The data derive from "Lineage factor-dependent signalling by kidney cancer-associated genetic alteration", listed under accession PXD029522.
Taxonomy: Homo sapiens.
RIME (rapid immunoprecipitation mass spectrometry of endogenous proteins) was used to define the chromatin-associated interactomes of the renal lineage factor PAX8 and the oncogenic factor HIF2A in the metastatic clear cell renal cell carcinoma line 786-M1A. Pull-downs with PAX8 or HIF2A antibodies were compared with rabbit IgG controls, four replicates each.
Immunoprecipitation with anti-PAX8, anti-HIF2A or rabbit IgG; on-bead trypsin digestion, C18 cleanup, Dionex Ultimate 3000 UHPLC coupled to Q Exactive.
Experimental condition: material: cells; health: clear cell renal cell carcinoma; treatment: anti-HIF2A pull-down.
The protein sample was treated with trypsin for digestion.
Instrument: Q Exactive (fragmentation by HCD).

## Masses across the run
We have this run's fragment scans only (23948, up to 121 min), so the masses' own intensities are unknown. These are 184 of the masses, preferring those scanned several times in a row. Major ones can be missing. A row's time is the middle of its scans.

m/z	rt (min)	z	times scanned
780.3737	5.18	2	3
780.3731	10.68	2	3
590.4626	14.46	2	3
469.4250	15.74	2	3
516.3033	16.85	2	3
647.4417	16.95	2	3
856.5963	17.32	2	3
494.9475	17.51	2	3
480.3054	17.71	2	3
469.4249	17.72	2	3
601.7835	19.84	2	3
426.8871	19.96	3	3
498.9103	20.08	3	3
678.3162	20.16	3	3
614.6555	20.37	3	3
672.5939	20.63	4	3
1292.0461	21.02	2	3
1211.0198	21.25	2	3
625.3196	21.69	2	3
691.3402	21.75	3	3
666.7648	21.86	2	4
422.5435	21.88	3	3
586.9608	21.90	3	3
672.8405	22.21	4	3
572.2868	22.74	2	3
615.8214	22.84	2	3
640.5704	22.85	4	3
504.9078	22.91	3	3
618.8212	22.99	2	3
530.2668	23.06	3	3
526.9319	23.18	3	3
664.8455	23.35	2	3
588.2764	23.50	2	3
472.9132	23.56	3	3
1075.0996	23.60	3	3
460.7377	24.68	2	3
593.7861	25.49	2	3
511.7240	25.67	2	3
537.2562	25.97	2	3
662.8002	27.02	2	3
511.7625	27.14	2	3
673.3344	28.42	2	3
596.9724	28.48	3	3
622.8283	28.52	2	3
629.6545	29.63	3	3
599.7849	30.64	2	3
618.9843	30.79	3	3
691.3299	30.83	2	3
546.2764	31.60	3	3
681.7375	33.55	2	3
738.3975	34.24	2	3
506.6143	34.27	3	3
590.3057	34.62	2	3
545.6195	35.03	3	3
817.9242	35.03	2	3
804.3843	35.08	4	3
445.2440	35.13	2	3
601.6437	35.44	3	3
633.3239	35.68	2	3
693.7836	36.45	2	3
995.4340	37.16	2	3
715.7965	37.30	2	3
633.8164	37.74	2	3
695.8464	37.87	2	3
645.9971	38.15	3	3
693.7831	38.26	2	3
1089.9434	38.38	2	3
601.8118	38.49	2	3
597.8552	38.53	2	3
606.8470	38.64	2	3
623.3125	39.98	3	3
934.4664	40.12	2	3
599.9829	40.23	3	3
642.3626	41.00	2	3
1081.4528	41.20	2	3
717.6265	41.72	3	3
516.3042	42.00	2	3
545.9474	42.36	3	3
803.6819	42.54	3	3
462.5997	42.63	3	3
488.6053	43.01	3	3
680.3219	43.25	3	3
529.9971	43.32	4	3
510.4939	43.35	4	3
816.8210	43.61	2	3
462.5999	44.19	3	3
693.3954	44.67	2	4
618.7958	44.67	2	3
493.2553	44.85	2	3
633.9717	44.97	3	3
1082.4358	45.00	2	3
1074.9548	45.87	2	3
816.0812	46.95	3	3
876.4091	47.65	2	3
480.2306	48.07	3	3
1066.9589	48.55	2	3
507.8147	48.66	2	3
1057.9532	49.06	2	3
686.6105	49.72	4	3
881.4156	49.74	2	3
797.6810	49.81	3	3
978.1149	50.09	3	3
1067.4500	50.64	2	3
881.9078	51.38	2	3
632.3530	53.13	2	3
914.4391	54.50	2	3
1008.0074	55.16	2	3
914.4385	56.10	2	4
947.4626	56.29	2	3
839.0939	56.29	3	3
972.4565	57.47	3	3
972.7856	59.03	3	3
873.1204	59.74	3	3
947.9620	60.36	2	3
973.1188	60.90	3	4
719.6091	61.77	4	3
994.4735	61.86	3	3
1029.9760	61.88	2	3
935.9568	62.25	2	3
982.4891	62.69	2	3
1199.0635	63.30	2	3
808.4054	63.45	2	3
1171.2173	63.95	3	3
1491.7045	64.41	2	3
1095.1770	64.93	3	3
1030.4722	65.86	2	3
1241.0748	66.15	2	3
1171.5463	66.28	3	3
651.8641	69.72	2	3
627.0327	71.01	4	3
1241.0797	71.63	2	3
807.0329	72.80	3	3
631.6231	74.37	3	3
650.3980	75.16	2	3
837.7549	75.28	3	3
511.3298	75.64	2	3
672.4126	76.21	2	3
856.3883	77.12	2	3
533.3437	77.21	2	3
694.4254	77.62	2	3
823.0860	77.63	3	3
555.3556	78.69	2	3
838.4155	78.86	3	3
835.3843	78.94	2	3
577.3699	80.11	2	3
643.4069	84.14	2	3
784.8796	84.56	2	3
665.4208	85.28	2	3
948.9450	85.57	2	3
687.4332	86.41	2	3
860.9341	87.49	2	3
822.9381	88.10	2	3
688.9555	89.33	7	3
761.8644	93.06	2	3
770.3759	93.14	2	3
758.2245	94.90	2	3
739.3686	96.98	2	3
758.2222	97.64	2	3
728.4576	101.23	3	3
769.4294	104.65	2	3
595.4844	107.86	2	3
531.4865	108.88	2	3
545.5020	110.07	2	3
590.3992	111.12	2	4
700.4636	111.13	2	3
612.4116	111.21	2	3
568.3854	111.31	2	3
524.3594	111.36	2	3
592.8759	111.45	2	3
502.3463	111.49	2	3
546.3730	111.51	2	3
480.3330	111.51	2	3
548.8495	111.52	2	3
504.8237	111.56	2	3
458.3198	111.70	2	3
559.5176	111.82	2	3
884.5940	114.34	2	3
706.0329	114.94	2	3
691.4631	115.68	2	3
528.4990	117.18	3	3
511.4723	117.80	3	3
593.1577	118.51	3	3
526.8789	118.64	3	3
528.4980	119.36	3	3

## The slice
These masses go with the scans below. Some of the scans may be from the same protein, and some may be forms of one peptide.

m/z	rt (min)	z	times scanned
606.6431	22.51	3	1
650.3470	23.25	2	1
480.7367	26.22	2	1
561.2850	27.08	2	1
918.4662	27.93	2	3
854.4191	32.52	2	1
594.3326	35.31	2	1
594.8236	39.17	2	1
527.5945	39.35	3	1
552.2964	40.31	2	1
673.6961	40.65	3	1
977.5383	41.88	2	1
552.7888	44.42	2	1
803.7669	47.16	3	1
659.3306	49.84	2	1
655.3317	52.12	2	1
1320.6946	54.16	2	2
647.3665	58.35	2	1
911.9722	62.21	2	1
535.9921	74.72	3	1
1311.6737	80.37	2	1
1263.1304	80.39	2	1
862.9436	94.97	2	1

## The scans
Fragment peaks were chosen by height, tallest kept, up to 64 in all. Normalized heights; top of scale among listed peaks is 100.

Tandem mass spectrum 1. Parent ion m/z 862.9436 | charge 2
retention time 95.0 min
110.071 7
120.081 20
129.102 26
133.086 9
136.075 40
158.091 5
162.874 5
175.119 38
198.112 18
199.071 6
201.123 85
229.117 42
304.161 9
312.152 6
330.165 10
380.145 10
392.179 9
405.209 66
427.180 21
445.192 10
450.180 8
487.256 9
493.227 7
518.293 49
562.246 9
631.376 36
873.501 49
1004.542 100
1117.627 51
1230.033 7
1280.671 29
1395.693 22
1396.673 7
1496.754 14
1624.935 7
Shortlist:
1. DLTDYLMK[Glutaryl]ILTER | fairly high, 90%
Protein: Actin, cytoplasmic 2 (ACTG1, P63261) (or a close relative)
Annotation: y1+ at 175.119 | y2+ at 304.161 | y3+ at 405.209 | y4+ at 518.293 | y5+ at 631.376 | y6+ at 873.501 | y7+ at 1004.542 | y8+ at 1117.627 | y11+ at 1496.754 | b2+ at 229.117 | b3+ at 330.165 | b4+ at 445.192 | y1-NH3+ at 158.091 | b3-H2O+ at 312.152 | b4-H2O+ at 427.180 | a2+ at 201.123 | internal TDY at 380.145 | internal DYL at 392.179 | internal LMK[Glutaryl] at 487.256 | internal LTDY at 493.227 | immonium Y at 136.075

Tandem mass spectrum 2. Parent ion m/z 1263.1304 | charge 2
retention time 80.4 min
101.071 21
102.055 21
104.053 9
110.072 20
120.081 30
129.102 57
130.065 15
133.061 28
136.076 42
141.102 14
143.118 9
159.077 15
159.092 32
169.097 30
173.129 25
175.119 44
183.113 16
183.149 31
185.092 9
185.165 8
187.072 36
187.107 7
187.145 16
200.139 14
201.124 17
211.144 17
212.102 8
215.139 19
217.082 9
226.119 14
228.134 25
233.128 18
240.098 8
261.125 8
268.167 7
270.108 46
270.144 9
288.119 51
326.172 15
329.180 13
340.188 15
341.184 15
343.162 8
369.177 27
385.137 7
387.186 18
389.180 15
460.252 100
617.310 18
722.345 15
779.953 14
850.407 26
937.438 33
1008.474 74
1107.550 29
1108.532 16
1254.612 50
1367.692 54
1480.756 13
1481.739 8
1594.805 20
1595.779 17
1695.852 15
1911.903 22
Shortlist:
1. GETVQVDTTNILFVASGAFN[Deamidated]GLDR | high, 98%
Protein: ATP-dependent clpX-like chaperone, mitochondrial (CLPX, O76031)
Annotation: y1+ at 175.119 | y4+ at 460.252 | y6+ at 722.345 | y8+ at 850.407 | y9+ at 937.438 | y10+ at 1008.474 | y11+ at 1107.550 | y12+ at 1254.612 | y13+ at 1367.692 | b2+ at 187.072 | b3+ at 288.119 | b4+ at 387.186 | b3-H2O+ at 270.108 | b4-H2O+ at 369.177 | a2+ at 159.077 | internal TV-CO at 173.129 | internal TV-H2O at 183.113 | internal VQ-CO at 200.139 | internal TV at 201.124 | internal DT at 217.082 | internal VQ at 228.134 | internal TVQ at 329.180 | internal QVD at 343.162 | immonium Q at 101.071 | immonium E at 102.055 | immonium F at 120.081

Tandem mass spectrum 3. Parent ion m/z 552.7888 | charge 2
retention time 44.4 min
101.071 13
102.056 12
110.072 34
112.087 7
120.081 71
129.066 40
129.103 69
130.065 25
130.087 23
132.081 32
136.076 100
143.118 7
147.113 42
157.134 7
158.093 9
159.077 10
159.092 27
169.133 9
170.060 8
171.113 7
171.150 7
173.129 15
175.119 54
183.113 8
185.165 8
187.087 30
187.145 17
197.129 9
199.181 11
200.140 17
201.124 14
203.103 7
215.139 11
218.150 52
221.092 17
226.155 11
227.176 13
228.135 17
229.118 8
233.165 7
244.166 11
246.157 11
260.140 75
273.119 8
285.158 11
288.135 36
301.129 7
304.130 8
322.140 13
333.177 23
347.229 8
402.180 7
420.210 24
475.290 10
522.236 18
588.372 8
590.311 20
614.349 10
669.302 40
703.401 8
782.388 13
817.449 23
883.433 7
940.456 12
Shortlist:
1. TWNLGLSN[Deamidated]AK | high, 99%
Protein: Cation-independent mannose-6-phosphate receptor (IGF2R, P11717)
Annotation: y1+ at 147.113 | y2+ at 218.150 | y3+ at 333.177 | y4+ at 420.210 | y6+ at 590.311 | y7+ at 703.401 | y8+ at 817.449 | b2+ at 288.135 | b3+ at 402.180 | y1-H2O+ at 129.103 | y1-NH3+ at 130.087 | y2-H2O+ at 200.140 | y2-NH3+ at 201.124 | b9-H2O+ at 940.456 | a2+ at 260.140 | internal NLG at 285.158 | immonium W at 159.092

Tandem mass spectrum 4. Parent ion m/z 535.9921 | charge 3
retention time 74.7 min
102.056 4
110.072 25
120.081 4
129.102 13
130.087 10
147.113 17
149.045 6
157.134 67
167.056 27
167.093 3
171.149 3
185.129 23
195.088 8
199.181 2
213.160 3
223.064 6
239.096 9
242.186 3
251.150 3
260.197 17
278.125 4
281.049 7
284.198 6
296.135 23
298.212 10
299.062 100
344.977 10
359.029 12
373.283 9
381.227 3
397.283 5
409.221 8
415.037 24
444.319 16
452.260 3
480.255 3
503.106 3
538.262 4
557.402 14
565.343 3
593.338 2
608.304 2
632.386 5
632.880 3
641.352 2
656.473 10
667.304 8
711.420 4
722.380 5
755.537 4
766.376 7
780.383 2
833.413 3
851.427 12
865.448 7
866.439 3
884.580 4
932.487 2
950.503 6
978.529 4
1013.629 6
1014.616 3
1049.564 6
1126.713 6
Shortlist:
1. ALTGHLEEVVLALLK | high, 99%
Protein: Annexin A1 (ANXA1, P04083)
Annotation: y1+ at 147.113 | y2+ at 260.197 | y3+ at 373.283 | y4+ at 444.319 | y5+ at 557.402 | y6+ at 656.473 | y7+ at 755.537 | y8+ at 884.580 | y9+ at 1013.629 | y10+ at 1126.713 | y11++ at 632.386 | y13++ at 711.420 | b2+ at 185.129 | b5+ at 480.255 | b6+ at 593.338 | b7+ at 722.380 | b8+ at 851.427 | b9+ at 950.503 | b10+ at 1049.564 | y1-H2O+ at 129.102 | y1-NH3+ at 130.087 | y2-H2O+ at 242.186 | b8-H2O+ at 833.413 | b9-H2O+ at 932.487 | a2+ at 157.134 | a5+ at 452.260 | a6+ at 565.343 | internal GH-CO at 167.093 | internal GH at 195.088 | internal VL at 213.160 | internal HL at 251.150 | internal TGH-H2O at 278.125 | internal VLA at 284.198 | internal TGH at 296.135 | internal LAL at 298.212 | internal VLAL at 397.283 | internal LTGH at 409.221 | immonium E at 102.056 | immonium H at 110.072

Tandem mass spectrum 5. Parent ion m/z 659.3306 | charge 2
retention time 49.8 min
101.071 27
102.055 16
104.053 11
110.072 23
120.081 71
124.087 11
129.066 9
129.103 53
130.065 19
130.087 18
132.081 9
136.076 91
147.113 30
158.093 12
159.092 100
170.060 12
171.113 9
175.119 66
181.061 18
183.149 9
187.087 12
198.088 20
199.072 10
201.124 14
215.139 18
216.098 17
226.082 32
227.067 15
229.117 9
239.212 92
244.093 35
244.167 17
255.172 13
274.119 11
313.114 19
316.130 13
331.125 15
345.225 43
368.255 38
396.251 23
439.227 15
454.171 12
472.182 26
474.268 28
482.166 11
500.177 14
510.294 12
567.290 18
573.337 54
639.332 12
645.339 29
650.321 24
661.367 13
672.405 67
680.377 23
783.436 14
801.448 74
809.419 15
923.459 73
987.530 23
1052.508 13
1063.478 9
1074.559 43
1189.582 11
Shortlist:
1. QDSWEVVEGLR | high, 99%
Protein: Oxysterol-binding protein-related protein 3 (OSBPL3, Q9H4L5)
Annotation: y1+ at 175.119 | y3+ at 345.225 | y4+ at 474.268 | y5+ at 573.337 | y6+ at 672.405 | y7+ at 801.448 | y8+ at 987.530 | y9+ at 1074.559 | y10+ at 1189.582 | b2+ at 244.093 | b3+ at 331.125 | y1-NH3+ at 158.093 | y7-H2O+ at 783.436 | b2-H2O+ at 226.082 | b2-NH3+ at 227.067 | b3-H2O+ at 313.114 | b4-NH3+ at 500.177 | a1+ at 101.071 | a2+ at 216.098 | precursor-H2O++ at 650.321 | internal GL at 171.113 | internal EV-CO at 201.124 | internal EV at 229.117 | internal SW at 274.119 | internal WE at 316.130 | immonium E at 102.055 | immonium W at 159.092

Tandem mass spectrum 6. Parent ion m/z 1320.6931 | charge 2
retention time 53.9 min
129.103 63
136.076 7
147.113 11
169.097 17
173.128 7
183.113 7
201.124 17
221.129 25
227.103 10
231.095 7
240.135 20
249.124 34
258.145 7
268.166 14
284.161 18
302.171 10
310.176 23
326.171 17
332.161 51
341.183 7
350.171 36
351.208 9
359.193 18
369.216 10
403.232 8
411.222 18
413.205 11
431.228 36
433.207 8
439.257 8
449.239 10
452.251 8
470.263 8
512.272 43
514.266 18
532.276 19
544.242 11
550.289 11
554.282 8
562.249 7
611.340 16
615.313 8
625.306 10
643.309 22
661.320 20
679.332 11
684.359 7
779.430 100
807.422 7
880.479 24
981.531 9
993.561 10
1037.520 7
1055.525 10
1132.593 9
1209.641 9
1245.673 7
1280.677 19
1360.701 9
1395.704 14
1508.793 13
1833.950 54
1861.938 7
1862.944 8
Shortlist:
1. TFTVTEKPEVIDASELTPAVTTYK | high, 99%
Protein: Immunoglobulin G-binding protein G (spg, P06654, Streptococcus sp.), a common contaminant
Annotation: y1+ at 147.113 | y2+ at 310.176 | y3+ at 411.222 | y4+ at 512.272 | y5+ at 611.340 | y7+ at 779.430 | y8+ at 880.479 | y9+ at 993.561 | y11+ at 1209.641 | y12+ at 1280.677 | y13+ at 1395.704 | y14+ at 1508.793 | y17+ at 1833.950 | y18++ at 981.531 | b2+ at 249.124 | b3+ at 350.171 | b4+ at 449.239 | b5+ at 550.289 | b6+ at 679.332 | b7+ at 807.422 | b10+ at 1132.593 | b11+ at 1245.673 | b12+ at 1360.701 | b17+ at 1861.938 | y1-H2O+ at 129.103 | b3-H2O+ at 332.161 | b4-H2O+ at 431.228 | b5-H2O+ at 532.276 | b6-H2O+ at 661.320 | a2+ at 221.129 | internal PA at 169.097 | internal TV-CO at 173.128 | internal TV-H2O at 183.113 | internal TV at 201.124 | internal PE at 227.103 | internal EK-H2O at 240.135 | internal EK at 258.145 | internal PAV at 268.166 | internal TVT-H2O at 284.161 | internal TVT at 302.171 | internal PEV at 326.171 | internal TEK-H2O at 341.183 | internal TEK at 359.193 | internal TPAV at 369.216 | internal PEVI at 439.257 | internal PAVTT at 470.263 | internal PEVID at 554.282 | immonium Y at 136.076 | b17+ isotope at 1862.944

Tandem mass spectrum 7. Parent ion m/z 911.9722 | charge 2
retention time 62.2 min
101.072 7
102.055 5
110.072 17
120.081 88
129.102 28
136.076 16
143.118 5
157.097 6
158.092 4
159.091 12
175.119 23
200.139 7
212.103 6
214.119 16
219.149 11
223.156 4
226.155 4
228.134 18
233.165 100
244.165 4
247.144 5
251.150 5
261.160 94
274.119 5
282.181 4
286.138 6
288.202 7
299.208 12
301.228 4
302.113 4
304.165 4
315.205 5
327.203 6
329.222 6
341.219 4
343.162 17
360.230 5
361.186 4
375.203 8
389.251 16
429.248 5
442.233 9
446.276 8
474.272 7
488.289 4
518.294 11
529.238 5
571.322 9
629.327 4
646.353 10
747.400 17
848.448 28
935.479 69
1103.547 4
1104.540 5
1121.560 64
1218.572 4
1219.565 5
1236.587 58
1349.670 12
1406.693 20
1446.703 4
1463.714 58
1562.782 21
Shortlist:
1. LFVGGLDWSTTQETLR | high, 99%
Protein: DAZ-associated protein 1 (DAZAP1, Q96EP5)
Annotation: y1+ at 175.119 | y2+ at 288.202 | y3+ at 389.251 | y4+ at 518.294 | y5+ at 646.353 | y6+ at 747.400 | y7+ at 848.448 | y8+ at 935.479 | y9+ at 1121.560 | y10+ at 1236.587 | y11+ at 1349.670 | y12+ at 1406.693 | y13+ at 1463.714 | y14+ at 1562.782 | b2+ at 261.160 | b3+ at 360.230 | b5+ at 474.272 | y1-NH3+ at 158.092 | y5-NH3+ at 629.327 | y9-H2O+ at 1103.547 | y9-NH3+ at 1104.540 | y10-H2O+ at 1218.572 | y10-NH3+ at 1219.565 | a2+ at 233.165 | a5+ at 446.276 | internal VG-CO at 129.102 | internal VG at 157.097 | internal VGG at 214.119 | internal FV-CO at 219.149 | internal GGL at 228.134 | internal FV at 247.144 | internal WS at 274.119 | internal GLD at 286.138 | internal DW at 302.113 | internal FVG at 304.165 | internal VGGL at 327.203 | internal GGLD at 343.162 | internal FVGG at 361.186 | immonium Q at 101.072 | immonium E at 102.055 | immonium F at 120.081 | immonium W at 159.091

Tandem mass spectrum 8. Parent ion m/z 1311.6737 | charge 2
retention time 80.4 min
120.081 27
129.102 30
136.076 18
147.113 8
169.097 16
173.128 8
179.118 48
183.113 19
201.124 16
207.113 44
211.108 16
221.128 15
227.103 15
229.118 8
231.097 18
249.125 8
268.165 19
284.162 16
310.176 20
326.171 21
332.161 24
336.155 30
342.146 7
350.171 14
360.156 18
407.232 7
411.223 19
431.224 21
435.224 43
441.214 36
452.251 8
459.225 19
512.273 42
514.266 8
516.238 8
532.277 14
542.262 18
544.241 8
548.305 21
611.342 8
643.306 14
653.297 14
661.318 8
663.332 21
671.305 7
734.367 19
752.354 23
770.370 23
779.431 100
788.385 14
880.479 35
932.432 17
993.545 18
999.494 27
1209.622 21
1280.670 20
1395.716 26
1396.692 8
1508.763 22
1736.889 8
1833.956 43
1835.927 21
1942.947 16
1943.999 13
Against scan 6, the neutral mass is about 18.04 Da lighter. Recurring here: scan 6's y7+, y8+, y9+, y11+, y12+, y13+, y14+ and y17+.
Shortlist:
1. TFTVT[Dehydrated]EKPEVIDASELTPAVTTYK | medium, 80%
2. none of these | very low, 20%
Protein: Immunoglobulin G-binding protein G (spg, P06654, Streptococcus sp.), a common contaminant, if the peptide is right
Annotation: y1+ at 147.113 | y2+ at 310.176 | y3+ at 411.223 | y4+ at 512.273 | y5+ at 611.342 | y7+ at 779.431 | y8+ at 880.479 | y9+ at 993.545 | y11+ at 1209.622 | y12+ at 1280.670 | y13+ at 1395.716 | y14+ at 1508.763 | y16+ at 1736.889 | y17+ at 1833.956 | b2+ at 249.125 | b3+ at 350.171 | b5+ at 532.277 | b6+ at 661.318 | y1-H2O+ at 129.102 | y18-H2O+ at 1943.999 | b3-H2O+ at 332.161 | b4-H2O+ at 431.224 | b5-H2O+ at 514.266 | b6-H2O+ at 643.306 | b12-NH3++ at 663.332 | b13-NH3+ at 1396.692 | a2+ at 221.128 | internal PA at 169.097 | internal TV-CO at 173.128 | internal VT[Dehydrated] at 183.113 | internal TV at 201.124 | internal EV-H2O at 211.108 | internal PE at 227.103 | internal EV at 229.118 | internal PAV at 268.165 | internal TVT[Dehydrated] at 284.162 | internal PEV at 326.171 | immonium F at 120.081 | immonium Y at 136.076

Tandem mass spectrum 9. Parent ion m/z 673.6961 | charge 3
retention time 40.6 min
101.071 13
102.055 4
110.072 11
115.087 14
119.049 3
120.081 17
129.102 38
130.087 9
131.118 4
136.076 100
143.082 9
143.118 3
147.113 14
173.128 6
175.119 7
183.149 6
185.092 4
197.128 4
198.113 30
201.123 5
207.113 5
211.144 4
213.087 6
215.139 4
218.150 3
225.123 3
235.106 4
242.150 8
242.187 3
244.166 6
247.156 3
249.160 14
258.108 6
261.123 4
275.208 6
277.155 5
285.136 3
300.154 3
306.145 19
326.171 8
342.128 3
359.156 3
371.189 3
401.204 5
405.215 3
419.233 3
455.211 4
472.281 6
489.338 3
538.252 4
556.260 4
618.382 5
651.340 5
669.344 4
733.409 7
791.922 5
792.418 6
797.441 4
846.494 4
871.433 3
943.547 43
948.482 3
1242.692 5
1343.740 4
Shortlist:
1. AAYLQETGK[Glutaryl]PLDETLKK | fairly high, 85%
2. none of these | very low, 15%
Protein: Annexin A1 (ANXA1, P04083)
Annotation: y1+ at 147.113 | y2+ at 275.208 | y4+ at 489.338 | y5+ at 618.382 | y6+ at 733.409 | y7+ at 846.494 | y8+ at 943.547 | y8++ at 472.281 | y10+ at 1242.692 | y11+ at 1343.740 | b2+ at 143.082 | b3+ at 306.145 | b4+ at 419.233 | y1-H2O+ at 129.102 | y1-NH3+ at 130.087 | y13-H2O++ at 791.922 | y13-NH3++ at 792.418 | a2+ at 115.087 | internal PL-CO at 183.149 | internal TL-H2O at 197.128 | internal AY-CO at 207.113 | internal PL at 211.144 | internal TL at 215.139 | internal AY at 235.106 | internal LQ at 242.150 | internal LK at 242.187 | internal YL-CO at 249.160 | internal QE at 258.108 | internal YL at 277.155 | internal GK[Glutaryl] at 300.154 | internal PLD at 326.171 | internal QET at 359.156 | internal TGK[Glutaryl] at 401.204 | internal YLQ at 405.215 | internal PLDE at 455.211 | internal PLDET at 556.260 | internal PLDETL at 669.344 | immonium Q at 101.071 | immonium E at 102.055 | immonium Y at 136.076

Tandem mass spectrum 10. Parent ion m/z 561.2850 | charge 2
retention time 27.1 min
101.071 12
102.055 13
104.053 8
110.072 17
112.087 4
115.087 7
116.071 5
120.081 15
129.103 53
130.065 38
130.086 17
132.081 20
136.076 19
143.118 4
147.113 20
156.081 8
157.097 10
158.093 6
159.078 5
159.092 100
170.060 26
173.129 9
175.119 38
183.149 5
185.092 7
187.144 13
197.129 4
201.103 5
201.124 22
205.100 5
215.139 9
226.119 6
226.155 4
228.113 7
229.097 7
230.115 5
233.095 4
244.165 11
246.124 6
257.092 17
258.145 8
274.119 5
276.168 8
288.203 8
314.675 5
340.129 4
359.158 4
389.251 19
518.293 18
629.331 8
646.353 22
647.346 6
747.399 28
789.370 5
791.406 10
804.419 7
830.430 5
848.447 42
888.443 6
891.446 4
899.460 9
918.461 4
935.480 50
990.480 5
Relative to scan 7, the neutral mass is about 701.37 Da lighter. The peaks in common include that scan's y1+, y2+, y3+, y4+, y5+, y6+, y7+ and y8+.
Shortlist:
1. WSTTQETLR | high, 99%
Protein: DAZ-associated protein 1 (DAZAP1, Q96EP5)
Annotation: y1+ at 175.119 | y2+ at 288.203 | y3+ at 389.251 | y4+ at 518.293 | y5+ at 646.353 | y6+ at 747.399 | y7+ at 848.447 | y8+ at 935.480 | b2+ at 274.119 | y1-NH3+ at 158.093 | y5-NH3+ at 629.331 | y5-H2O++ at 314.675 | y7-H2O+ at 830.430 | y8-NH3+ at 918.461 | a2+ at 246.124 | internal TL-CO at 187.144 | internal TL-H2O at 197.129 | internal TL at 215.139 | internal TQ at 230.115 | internal TQE at 359.158 | immonium Q at 101.071 | immonium E at 102.055 | immonium R-NH3 at 112.087 | immonium W at 159.092

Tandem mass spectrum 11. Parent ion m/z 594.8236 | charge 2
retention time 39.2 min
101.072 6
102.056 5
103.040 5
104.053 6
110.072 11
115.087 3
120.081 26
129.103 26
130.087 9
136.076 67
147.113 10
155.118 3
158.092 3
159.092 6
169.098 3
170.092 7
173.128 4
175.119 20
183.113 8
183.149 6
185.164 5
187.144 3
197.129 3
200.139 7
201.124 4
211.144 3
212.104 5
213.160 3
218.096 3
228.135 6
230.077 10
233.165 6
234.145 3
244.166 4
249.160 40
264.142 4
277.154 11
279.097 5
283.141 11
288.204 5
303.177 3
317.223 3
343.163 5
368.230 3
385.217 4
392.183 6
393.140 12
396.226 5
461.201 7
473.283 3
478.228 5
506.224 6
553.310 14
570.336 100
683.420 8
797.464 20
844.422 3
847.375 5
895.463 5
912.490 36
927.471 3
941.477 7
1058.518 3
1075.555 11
Shortlist:
1. IYN[Deamidated]NIPANLR | high, 99%
Protein: ATP-dependent clpX-like chaperone, mitochondrial (CLPX, O76031)
Annotation: y1+ at 175.119 | y2+ at 288.204 | y4+ at 473.283 | y5+ at 570.336 | y6+ at 683.420 | y7+ at 797.464 | y8+ at 912.490 | y9+ at 1075.555 | b2+ at 277.154 | b3+ at 392.183 | b4+ at 506.224 | y1-NH3+ at 158.092 | y3-NH3+ at 385.217 | y5-NH3+ at 553.310 | y8-NH3+ at 895.463 | y9-NH3+ at 1058.518 | a2+ at 249.160 | a4+ at 478.228 | internal PA at 169.098 | internal IP-CO at 183.149 | internal NI-CO at 200.139 | internal IP at 211.144 | internal NI at 228.135 | internal N[Deamidated]N at 230.077 | internal YN[Deamidated] at 279.097 | internal PAN at 283.141 | internal N[Deamidated]NI at 343.163 | internal YN[Deamidated]N at 393.140 | internal NIPA at 396.226 | immonium Y at 136.076

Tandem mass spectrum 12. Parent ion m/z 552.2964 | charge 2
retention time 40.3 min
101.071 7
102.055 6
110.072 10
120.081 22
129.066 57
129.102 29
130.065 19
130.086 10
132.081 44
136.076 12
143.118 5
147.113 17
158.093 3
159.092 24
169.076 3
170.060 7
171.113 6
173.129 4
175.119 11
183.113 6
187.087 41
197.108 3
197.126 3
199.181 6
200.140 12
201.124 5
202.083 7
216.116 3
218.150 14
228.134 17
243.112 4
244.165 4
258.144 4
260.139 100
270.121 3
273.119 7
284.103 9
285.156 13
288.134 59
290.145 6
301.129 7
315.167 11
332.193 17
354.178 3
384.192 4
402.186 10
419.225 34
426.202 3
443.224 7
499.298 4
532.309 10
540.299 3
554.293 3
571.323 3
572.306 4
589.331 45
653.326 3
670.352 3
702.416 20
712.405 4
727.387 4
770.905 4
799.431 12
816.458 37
Against scan 3, this peptide measures about 0.98 Da lighter. Shared peaks include that scan's b2+, y1+ and y2+. Moved by the same mass: that scan's y3+ to 332.193, y4+ to 419.225, y6+ to 589.331, y7+ to 702.416, y8+ to 816.458.
Shortlist:
1. TWNLGLSNAK | high, 99%
Protein: Cation-independent mannose-6-phosphate receptor (IGF2R, P11717)
Annotation: y1+ at 147.113 | y2+ at 218.150 | y3+ at 332.193 | y4+ at 419.225 | y5+ at 532.309 | y6+ at 589.331 | y7+ at 702.416 | y8+ at 816.458 | b2+ at 288.134 | y1-H2O+ at 129.102 | y1-NH3+ at 130.086 | y2-H2O+ at 200.140 | y2-NH3+ at 201.124 | y3-NH3+ at 315.167 | y5-NH3++ at 258.144 | y6-H2O+ at 571.323 | y6-NH3+ at 572.306 | y8-NH3+ at 799.431 | b2-H2O+ at 270.121 | a2+ at 260.139 | internal LG-CO at 143.118 | internal LG at 171.113 | internal SN at 202.083 | internal NL at 228.134 | internal SNA at 273.119 | internal NLG at 285.156 | internal WN at 301.129 | immonium W at 159.092

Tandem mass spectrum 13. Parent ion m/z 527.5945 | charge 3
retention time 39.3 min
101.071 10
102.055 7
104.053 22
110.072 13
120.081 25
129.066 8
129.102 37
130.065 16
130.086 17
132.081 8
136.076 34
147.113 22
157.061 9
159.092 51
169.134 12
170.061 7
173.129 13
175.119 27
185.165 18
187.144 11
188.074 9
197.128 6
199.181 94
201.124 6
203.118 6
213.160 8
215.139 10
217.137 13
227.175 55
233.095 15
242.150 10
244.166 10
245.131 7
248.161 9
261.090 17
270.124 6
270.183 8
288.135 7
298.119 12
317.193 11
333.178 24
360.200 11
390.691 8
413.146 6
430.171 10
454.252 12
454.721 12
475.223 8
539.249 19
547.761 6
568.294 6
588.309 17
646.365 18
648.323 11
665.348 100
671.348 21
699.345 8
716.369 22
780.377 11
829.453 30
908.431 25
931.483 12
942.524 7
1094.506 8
Shortlist:
1. LLMEWGADPNHAAR | high, 99%
Protein: Ankyrin repeat and SAM domain-containing protein 6 (ANKS6, Q68DC2)
Annotation: y1+ at 175.119 | y3+ at 317.193 | y4+ at 454.252 | y5+ at 568.294 | y6+ at 665.348 | y6++ at 333.178 | y7+ at 780.377 | y7++ at 390.691 | y9+ at 908.431 | y9++ at 454.721 | y10+ at 1094.506 | y10++ at 547.761 | b2+ at 227.175 | y6-NH3+ at 648.323 | y10-NH3++ at 539.249 | a2+ at 199.181 | internal GA-CO at 101.071 | internal GA at 129.066 | internal LM-CO at 217.137 | internal ME-CO at 233.095 | internal LM at 245.131 | internal ME at 261.090 | internal WGAD at 430.171 | immonium E at 102.055 | immonium M at 104.053 | immonium H at 110.072 | immonium W at 159.092

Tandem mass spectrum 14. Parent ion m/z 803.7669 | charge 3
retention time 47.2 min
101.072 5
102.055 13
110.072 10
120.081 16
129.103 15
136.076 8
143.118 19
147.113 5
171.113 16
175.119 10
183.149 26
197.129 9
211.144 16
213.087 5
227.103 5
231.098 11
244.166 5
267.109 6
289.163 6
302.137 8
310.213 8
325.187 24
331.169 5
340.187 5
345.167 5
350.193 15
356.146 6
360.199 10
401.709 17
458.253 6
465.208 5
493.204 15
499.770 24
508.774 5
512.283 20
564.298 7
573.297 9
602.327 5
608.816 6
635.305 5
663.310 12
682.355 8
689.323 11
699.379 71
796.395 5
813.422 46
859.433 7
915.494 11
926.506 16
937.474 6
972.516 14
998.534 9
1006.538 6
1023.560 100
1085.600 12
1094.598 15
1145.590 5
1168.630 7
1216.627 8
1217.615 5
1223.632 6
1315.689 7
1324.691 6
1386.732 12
Shortlist:
1. VAPEEHPVLLTEAPLNPK[Glutaryl]ANR | fairly high, 90%
Protein: Actin, cytoplasmic 2 (ACTG1, P63261) (or a close relative)
Annotation: y1+ at 175.119 | y2+ at 289.163 | y3+ at 360.199 | y4+ at 602.327 | y5+ at 699.379 | y5++ at 350.193 | y6+ at 813.422 | y7+ at 926.506 | y8+ at 1023.560 | y8++ at 512.283 | y9+ at 1094.598 | y10+ at 1223.632 | y11+ at 1324.691 | b2+ at 171.113 | b6+ at 663.310 | b8+ at 859.433 | b9+ at 972.516 | b10+ at 1085.600 | b12+ at 1315.689 | b13+ at 1386.732 | y5-NH3+ at 682.355 | y6-NH3+ at 796.395 | y8-NH3+ at 1006.538 | y17-NH3++ at 998.534 | b11-H2O+ at 1168.630 | a2+ at 143.118 | internal PL-CO at 183.149 | internal PV at 197.129 | internal PL at 211.144 | internal TE-H2O at 213.087 | internal PE at 227.103 | internal TE at 231.098 | internal EH at 267.109 | internal TEA at 302.137 | internal PVL at 310.213 | internal PLN at 325.187 | internal PK[Glutaryl] at 340.187 | internal PEE at 356.146 | internal PEEH at 493.204 | internal PEEHPV at 689.323 | immonium E at 102.055 | immonium H at 110.072

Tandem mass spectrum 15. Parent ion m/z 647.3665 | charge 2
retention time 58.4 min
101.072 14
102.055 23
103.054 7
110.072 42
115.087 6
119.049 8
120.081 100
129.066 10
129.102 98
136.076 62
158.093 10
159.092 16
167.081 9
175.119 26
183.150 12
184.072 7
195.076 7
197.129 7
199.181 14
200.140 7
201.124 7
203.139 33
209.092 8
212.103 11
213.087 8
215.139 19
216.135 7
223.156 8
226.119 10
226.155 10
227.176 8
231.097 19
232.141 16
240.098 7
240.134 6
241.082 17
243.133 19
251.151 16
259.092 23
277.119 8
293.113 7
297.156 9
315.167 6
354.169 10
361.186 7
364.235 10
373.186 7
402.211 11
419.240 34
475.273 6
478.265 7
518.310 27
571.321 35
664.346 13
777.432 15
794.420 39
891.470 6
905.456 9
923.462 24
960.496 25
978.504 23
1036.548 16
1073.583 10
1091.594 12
Shortlist: no confident match

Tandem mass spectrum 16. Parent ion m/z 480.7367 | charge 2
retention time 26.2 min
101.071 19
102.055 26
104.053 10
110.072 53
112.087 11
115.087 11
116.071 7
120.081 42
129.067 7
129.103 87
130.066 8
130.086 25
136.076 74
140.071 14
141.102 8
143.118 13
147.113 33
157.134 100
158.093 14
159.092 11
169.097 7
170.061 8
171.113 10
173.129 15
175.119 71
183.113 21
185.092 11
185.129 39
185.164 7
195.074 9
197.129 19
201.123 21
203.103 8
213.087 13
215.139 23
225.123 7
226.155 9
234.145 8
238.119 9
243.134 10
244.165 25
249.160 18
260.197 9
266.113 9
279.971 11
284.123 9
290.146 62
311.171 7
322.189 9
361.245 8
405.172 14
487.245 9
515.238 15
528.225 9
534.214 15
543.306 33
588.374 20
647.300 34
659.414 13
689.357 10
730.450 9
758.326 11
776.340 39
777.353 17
Shortlist:
1. ALELEN[Deamidated]DR | high, 99%
Protein: Lamin-B2 (LMNB2, Q03252)
Annotation: y1+ at 175.119 | y2+ at 290.146 | y3+ at 405.172 | y4+ at 534.214 | y5+ at 647.300 | y6+ at 776.340 | b2+ at 185.129 | y1-NH3+ at 158.093 | y6-H2O+ at 758.326 | a2+ at 157.134 | immonium E at 102.055 | immonium R-NH3 at 112.087

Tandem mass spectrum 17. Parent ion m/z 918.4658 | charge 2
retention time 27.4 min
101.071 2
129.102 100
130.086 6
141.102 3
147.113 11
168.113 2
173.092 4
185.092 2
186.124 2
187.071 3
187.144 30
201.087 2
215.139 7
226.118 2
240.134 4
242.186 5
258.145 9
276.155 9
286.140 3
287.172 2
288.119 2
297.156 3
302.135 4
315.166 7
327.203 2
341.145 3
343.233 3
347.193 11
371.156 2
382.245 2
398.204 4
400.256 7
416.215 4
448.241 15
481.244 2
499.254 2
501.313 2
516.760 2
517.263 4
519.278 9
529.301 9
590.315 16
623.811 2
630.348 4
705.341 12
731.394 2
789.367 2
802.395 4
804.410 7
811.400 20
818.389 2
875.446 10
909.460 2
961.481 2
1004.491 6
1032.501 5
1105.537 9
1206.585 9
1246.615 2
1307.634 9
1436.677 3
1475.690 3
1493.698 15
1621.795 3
Shortlist:
1. TLKGETTTEAVDAATAEK | high, 99%
Protein: Immunoglobulin G-binding protein G (spg, P06654, Streptococcus sp.), a common contaminant
Annotation: y1+ at 147.113 | y2+ at 276.155 | y3+ at 347.193 | y4+ at 448.241 | y5+ at 519.278 | y6+ at 590.315 | y7+ at 705.341 | y8+ at 804.410 | y9+ at 875.446 | y10+ at 1004.491 | y11+ at 1105.537 | y12+ at 1206.585 | y13+ at 1307.634 | y14+ at 1436.677 | y15+ at 1493.698 | y16+ at 1621.795 | y16++ at 811.400 | b2+ at 215.139 | b3+ at 343.233 | b4+ at 400.256 | b5+ at 529.301 | b6+ at 630.348 | b7+ at 731.394 | b9+ at 961.481 | b9++ at 481.244 | b10++ at 516.760 | b12+ at 1246.615 | b12++ at 623.811 | y1-H2O+ at 129.102 | y1-NH3+ at 130.086 | y2-H2O+ at 258.145 | y15-H2O+ at 1475.690 | y16-H2O++ at 802.395 | b4-H2O+ at 382.245 | a2+ at 187.144 | precursor-H2O++ at 909.460 | internal AT at 173.092 | internal KG at 186.124 | internal GE at 187.071 | internal EA at 201.087 | internal LK at 242.186 | internal AVD at 286.140 | internal GET at 288.119 | internal KGE-H2O at 297.156 | internal TEA at 302.135 | internal KGE at 315.166 | internal KGET at 416.215

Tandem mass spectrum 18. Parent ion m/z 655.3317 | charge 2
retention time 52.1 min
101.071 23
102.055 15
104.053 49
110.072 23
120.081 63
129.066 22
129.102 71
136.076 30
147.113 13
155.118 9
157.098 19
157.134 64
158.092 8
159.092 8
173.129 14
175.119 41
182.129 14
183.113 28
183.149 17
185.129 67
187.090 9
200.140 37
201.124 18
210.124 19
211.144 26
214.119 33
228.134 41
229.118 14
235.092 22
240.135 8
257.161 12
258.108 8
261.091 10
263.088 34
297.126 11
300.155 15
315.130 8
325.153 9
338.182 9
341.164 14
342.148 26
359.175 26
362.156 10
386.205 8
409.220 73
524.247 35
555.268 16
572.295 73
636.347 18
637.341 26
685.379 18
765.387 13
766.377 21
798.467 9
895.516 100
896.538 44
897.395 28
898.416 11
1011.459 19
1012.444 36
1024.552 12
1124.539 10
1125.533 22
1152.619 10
Shortlist:
1. LALDMEIN[Deamidated]AYR | high, 98%
Protein: Lamin-B2 (LMNB2, Q03252)
Annotation: y1+ at 175.119 | y2+ at 338.182 | y3+ at 409.220 | y4+ at 524.247 | y6+ at 766.377 | y8+ at 1012.444 | y9+ at 1125.533 | b2+ at 185.129 | y1-NH3+ at 158.092 | a2+ at 157.134 | internal ALD at 300.155 | immonium E at 102.055 | immonium M at 104.053 | immonium Y at 136.076

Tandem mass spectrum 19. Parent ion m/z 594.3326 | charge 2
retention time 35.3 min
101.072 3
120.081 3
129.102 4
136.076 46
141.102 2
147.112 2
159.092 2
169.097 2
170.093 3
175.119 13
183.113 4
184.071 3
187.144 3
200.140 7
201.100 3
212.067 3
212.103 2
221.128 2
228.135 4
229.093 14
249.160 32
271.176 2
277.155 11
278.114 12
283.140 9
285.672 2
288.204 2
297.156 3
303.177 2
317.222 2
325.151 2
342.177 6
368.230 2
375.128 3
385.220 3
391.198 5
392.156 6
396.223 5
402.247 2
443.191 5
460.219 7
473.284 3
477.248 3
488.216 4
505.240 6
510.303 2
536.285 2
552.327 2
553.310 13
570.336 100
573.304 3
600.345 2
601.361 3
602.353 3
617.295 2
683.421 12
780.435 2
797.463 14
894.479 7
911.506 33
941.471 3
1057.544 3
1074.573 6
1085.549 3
Relative to scan 11, the neutral mass is about 0.98 Da lighter. The peaks in common include scan 11's b2+, y1+, y2+, y4+, y5+, y6+ and y7+. Shifted by that mass: that scan's b3+ to 391.198, b4+ to 505.240, y8+ to 911.506, y9+ to 1074.573.
Shortlist:
1. IYNNIPANLR | high, 99%
Protein: ATP-dependent clpX-like chaperone, mitochondrial (CLPX, O76031)
Annotation: y1+ at 175.119 | y2+ at 288.204 | y3+ at 402.247 | y4+ at 473.284 | y5+ at 570.336 | y5++ at 285.672 | y6+ at 683.421 | y7+ at 797.463 | y8+ at 911.506 | y9+ at 1074.573 | b2+ at 277.155 | b3+ at 391.198 | b4+ at 505.240 | y2-NH3+ at 271.176 | y3-NH3+ at 385.220 | y5-NH3+ at 553.310 | y7-NH3+ at 780.435 | y8-NH3+ at 894.479 | y9-NH3+ at 1057.544 | b4-NH3+ at 488.216 | a2+ at 249.160 | a4+ at 477.248 | internal PA-CO at 141.102 | internal PA at 169.097 | internal NI-CO at 200.140 | internal NN-CO at 201.100 | internal NI at 228.135 | internal NN at 229.093 | internal YN at 278.114 | internal PAN at 283.140 | internal NNI at 342.177 | internal YNN at 392.156 | internal NIPA at 396.223 | immonium Y at 136.076

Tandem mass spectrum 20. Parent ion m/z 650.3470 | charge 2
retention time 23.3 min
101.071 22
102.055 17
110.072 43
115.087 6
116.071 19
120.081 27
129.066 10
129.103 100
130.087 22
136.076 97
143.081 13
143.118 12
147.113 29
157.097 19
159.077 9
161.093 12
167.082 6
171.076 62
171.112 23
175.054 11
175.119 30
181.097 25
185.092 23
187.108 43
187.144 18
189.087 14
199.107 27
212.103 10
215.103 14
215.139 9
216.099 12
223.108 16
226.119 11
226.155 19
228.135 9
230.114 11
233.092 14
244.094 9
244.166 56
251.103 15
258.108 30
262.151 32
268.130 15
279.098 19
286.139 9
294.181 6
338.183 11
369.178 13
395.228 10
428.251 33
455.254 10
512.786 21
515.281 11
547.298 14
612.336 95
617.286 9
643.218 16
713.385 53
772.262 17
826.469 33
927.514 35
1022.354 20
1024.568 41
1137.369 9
Shortlist:
1. STSPTLTPSPSPK | high, 99%
Protein: Ankyrin repeat and SAM domain-containing protein 6 (ANKS6, Q68DC2)
Annotation: y1+ at 147.113 | y2+ at 244.166 | y4+ at 428.251 | y5+ at 515.281 | y6+ at 612.336 | y7+ at 713.385 | y8+ at 826.469 | y9+ at 927.514 | y10+ at 1024.568 | y10++ at 512.786 | b2+ at 189.087 | y1-H2O+ at 129.103 | y1-NH3+ at 130.087 | y2-H2O+ at 226.155 | y9-H2O++ at 455.254 | y11-H2O++ at 547.298 | b2-H2O+ at 171.076 | b3-H2O+ at 258.108 | a2+ at 161.093 | internal TSP-H2O at 268.130 | internal TSP at 286.139 | internal PSPS at 369.178

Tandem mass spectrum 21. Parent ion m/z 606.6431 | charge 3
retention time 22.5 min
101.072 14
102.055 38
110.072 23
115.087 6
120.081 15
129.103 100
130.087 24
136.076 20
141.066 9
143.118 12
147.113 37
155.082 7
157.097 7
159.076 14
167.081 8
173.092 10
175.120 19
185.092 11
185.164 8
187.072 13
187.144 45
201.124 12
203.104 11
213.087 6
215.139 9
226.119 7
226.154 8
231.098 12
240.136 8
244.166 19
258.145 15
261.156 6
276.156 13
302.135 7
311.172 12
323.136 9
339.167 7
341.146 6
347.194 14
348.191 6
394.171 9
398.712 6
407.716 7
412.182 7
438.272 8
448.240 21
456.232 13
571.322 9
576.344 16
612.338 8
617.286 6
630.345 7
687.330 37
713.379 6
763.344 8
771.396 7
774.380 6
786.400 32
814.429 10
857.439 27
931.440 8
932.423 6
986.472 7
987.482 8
Compared with scan 17, this peptide measures about 18.01 Da lighter. Recurring here: scan 17's b2+, b6+, y1+, y2+, y3+ and y4+. Shifted by that mass: that scan's y7+ to 687.330, y8+ to 786.400, y9+ to 857.439, y10+ to 986.472.
Shortlist:
1. TLKGETTTEAVD[Dehydrated]AATAEK | fairly high, 85%
2. none of these | very low, 15%
Protein: Immunoglobulin G-binding protein G (spg, P06654, Streptococcus sp.), a common contaminant
Annotation: y1+ at 147.113 | y2+ at 276.156 | y3+ at 347.194 | y4+ at 448.240 | y7+ at 687.330 | y8+ at 786.400 | y9+ at 857.439 | y10+ at 986.472 | b2+ at 215.139 | b6+ at 630.345 | y1-H2O+ at 129.103 | y1-NH3+ at 130.087 | y2-H2O+ at 258.145 | b6-H2O+ at 612.338 | b7-H2O+ at 713.379 | b8-H2O+ at 814.429 | b8-H2O++ at 407.716 | a2+ at 187.144 | internal TEA at 302.135 | internal AVD[Dehydrated]A at 339.167 | internal D[Dehydrated]AAT at 341.146 | immonium E at 102.055 | y10+ isotope at 987.482

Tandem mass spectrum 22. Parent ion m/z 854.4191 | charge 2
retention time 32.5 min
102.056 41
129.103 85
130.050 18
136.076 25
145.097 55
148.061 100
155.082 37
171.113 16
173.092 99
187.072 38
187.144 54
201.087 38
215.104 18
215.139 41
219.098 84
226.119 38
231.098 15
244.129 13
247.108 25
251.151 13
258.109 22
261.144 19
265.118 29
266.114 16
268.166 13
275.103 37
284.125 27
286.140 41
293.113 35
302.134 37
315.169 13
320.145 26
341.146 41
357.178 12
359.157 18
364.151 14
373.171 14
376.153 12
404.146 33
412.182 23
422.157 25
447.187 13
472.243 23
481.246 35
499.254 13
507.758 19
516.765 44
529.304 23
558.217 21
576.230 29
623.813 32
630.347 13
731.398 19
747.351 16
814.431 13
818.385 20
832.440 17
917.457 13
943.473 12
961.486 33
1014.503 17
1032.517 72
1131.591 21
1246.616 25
Against scan 17, the neutral mass is about 128.09 Da lighter. Recurring here: scan 17's b5+, b6+, b7+, b9+, b9++, b10++, b12+ and b12++. Moved by the same mass: scan 17's y2+ to 148.061 (y1+ here), y3+ to 219.098 (y2+ here), y4+ to 320.145 (y3+ here), y9+ to 747.351 (y8+ here).
Shortlist:
1. TLKGETTTEAVDAATAE | high, 99%
Protein: Immunoglobulin G-binding protein G (spg, P06654, Streptococcus sp.), a common contaminant
Annotation: y1+ at 148.061 | y2+ at 219.098 | y3+ at 320.145 | y8+ at 747.351 | b2+ at 215.139 | b5+ at 529.304 | b6+ at 630.347 | b7+ at 731.398 | b8+ at 832.440 | b9+ at 961.486 | b9++ at 481.246 | b10+ at 1032.517 | b10++ at 516.765 | b11+ at 1131.591 | b12+ at 1246.616 | b12++ at 623.813 | y1-H2O+ at 130.050 | y2-H2O+ at 201.087 | y3-H2O+ at 302.134 | y4-H2O+ at 373.171 | b8-H2O+ at 814.431 | b9-H2O+ at 943.473 | b9-H2O++ at 472.243 | b10-H2O+ at 1014.503 | b10-H2O++ at 507.758 | a2+ at 187.144 | internal AT-CO at 145.097 | internal AT-H2O at 155.082 | internal AV at 171.113 | internal AT at 173.092 | internal GE at 187.072 | internal VD at 215.104 | internal AAT-H2O at 226.119 | internal ET at 231.098 | internal AAT at 244.129 | internal DAA at 258.109 | internal AVD at 286.140 | internal KGE at 315.169 | internal AVDA at 357.178 | internal DAAT at 359.157 | immonium E at 102.056

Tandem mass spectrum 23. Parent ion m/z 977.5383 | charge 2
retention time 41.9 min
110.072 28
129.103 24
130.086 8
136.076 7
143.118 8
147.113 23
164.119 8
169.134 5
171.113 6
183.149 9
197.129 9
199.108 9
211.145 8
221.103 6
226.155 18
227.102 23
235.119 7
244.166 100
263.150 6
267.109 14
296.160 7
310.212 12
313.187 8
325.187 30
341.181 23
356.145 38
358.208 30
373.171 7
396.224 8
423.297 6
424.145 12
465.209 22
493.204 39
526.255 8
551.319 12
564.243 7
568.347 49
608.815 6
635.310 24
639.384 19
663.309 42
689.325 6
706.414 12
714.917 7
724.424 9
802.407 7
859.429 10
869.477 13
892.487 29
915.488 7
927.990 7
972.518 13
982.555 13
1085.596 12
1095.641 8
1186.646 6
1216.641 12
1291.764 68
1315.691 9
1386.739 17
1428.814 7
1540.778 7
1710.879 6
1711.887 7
Against scan 14, the neutral mass is about 455.22 Da lighter. Recurring here: that scan's b2+, b6+, b8+, b9+, b10+, b12+ and b13+. Shifted by that mass: scan 14's y4+ to 147.113 (y1+ here), y5+ to 244.166 (y2+ here), y6+ to 358.208 (y3+ here), y8+ to 568.347 (y5+ here), y9+ to 639.384 (y6+ here).
Shortlist:
1. VAPEEHPVLLTEAPLNPK | high, 99%
Protein: Actin, cytoplasmic 2 (ACTG1, P63261) (or a close relative)
Annotation: y1+ at 147.113 | y2+ at 244.166 | y3+ at 358.208 | y5+ at 568.347 | y6+ at 639.384 | y8+ at 869.477 | y9+ at 982.555 | y10+ at 1095.641 | y12+ at 1291.764 | y13+ at 1428.814 | y13++ at 714.917 | y16++ at 892.487 | y17++ at 927.990 | b2+ at 171.113 | b5+ at 526.255 | b6+ at 663.309 | b8+ at 859.429 | b9+ at 972.518 | b10+ at 1085.596 | b11+ at 1186.646 | b12+ at 1315.691 | b13+ at 1386.739 | y1-H2O+ at 129.103 | y1-NH3+ at 130.086 | y2-H2O+ at 226.155 | y3-NH3+ at 341.181 | y5-NH3+ at 551.319 | a2+ at 143.118 | internal PV-CO at 169.134 | internal PL-CO at 183.149 | internal PV at 197.129 | internal PE-CO at 199.108 | internal PL at 211.145 | internal PE at 227.102 | internal HP at 235.119 | internal EH at 267.109 | internal PVL at 310.212 | internal PLN at 325.187 | internal PEE at 356.145 | internal APLN at 396.224 | internal PVLL at 423.297 | internal PEEH at 493.204 | internal PEEHPV at 689.325 | immonium H at 110.072

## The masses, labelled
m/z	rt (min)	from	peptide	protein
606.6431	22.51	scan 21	TLKGETTTEAVD[Dehydrated]AATAEK	spg of Streptococcus sp., a contaminant
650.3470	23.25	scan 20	STSPTLTPSPSPK	ANKS6
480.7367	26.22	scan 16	ALELEN[Deamidated]DR	LMNB2
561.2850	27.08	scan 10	WSTTQETLR	DAZAP1
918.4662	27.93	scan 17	TLKGETTTEAVDAATAEK	spg of Streptococcus sp., a contaminant
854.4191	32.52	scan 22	TLKGETTTEAVDAATAE	spg of Streptococcus sp., a contaminant
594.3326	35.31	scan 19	IYNNIPANLR	CLPX
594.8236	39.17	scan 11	IYN[Deamidated]NIPANLR	CLPX
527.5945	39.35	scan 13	LLMEWGADPNHAAR	ANKS6
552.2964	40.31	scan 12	TWNLGLSNAK	IGF2R
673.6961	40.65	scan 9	AAYLQETGK[Glutaryl]PLDETLKK	ANXA1
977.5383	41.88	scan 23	VAPEEHPVLLTEAPLNPK	ACTG1 (or a close relative)
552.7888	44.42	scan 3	TWNLGLSN[Deamidated]AK	IGF2R
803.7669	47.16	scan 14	VAPEEHPVLLTEAPLNPK[Glutaryl]ANR	ACTG1 (or a close relative)
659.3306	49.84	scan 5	QDSWEVVEGLR	OSBPL3
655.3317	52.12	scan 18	LALDMEIN[Deamidated]AYR	LMNB2
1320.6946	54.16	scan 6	TFTVTEKPEVIDASELTPAVTTYK	spg of Streptococcus sp., a contaminant
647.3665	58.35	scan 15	unlabelled	-
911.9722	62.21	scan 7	LFVGGLDWSTTQETLR	DAZAP1
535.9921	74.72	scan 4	ALTGHLEEVVLALLK	ANXA1
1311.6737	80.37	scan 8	TFTVT[Dehydrated]EKPEVIDASELTPAVTTYK (uncertain)	spg of Streptococcus sp., a contaminant, if the peptide is right
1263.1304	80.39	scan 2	GETVQVDTTNILFVASGAFN[Deamidated]GLDR	CLPX
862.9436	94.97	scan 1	DLTDYLMK[Glutaryl]ILTER	ACTG1 (or a close relative)

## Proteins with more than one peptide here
- Scans 1, 14 and 23: 3 peptides of Actin, cytoplasmic 2 (ACTG1, P63261). These scans cover residues 96-116 and 184-196 of its 375 residues. Each could also come from a close relative.
- Scans 2, 11 and 19: 2 peptides of ATP-dependent clpX-like chaperone, mitochondrial (CLPX, O76031). These scans cover residues 201-210 and 405-428 of its 633 residues.
- Scans 4 and 9: 2 peptides of Annexin A1 (ANXA1, P04083). These scans cover residues 82-113 of its 346 residues.
- Scans 6, 17, 21 and 22: 3 peptides of Immunoglobulin G-binding protein G (spg, P06654, Streptococcus sp.), a common contaminant. These scans cover residues 237-254 and 277-300 of its 448 residues. Scan 8 may belong here too.
- Scans 7 and 10: 2 peptides of DAZ-associated protein 1 (DAZAP1, Q96EP5). These scans cover residues 12-27 of its 407 residues.
- Scans 13 and 20: 2 peptides of Ankyrin repeat and SAM domain-containing protein 6 (ANKS6, Q68DC2). These scans cover residues 209-222 and 732-744 of its 871 residues.
- Scans 16 and 18: 2 peptides of Lamin-B2 (LMNB2, Q03252). These scans cover residues 66-73 and 382-392 of its 620 residues.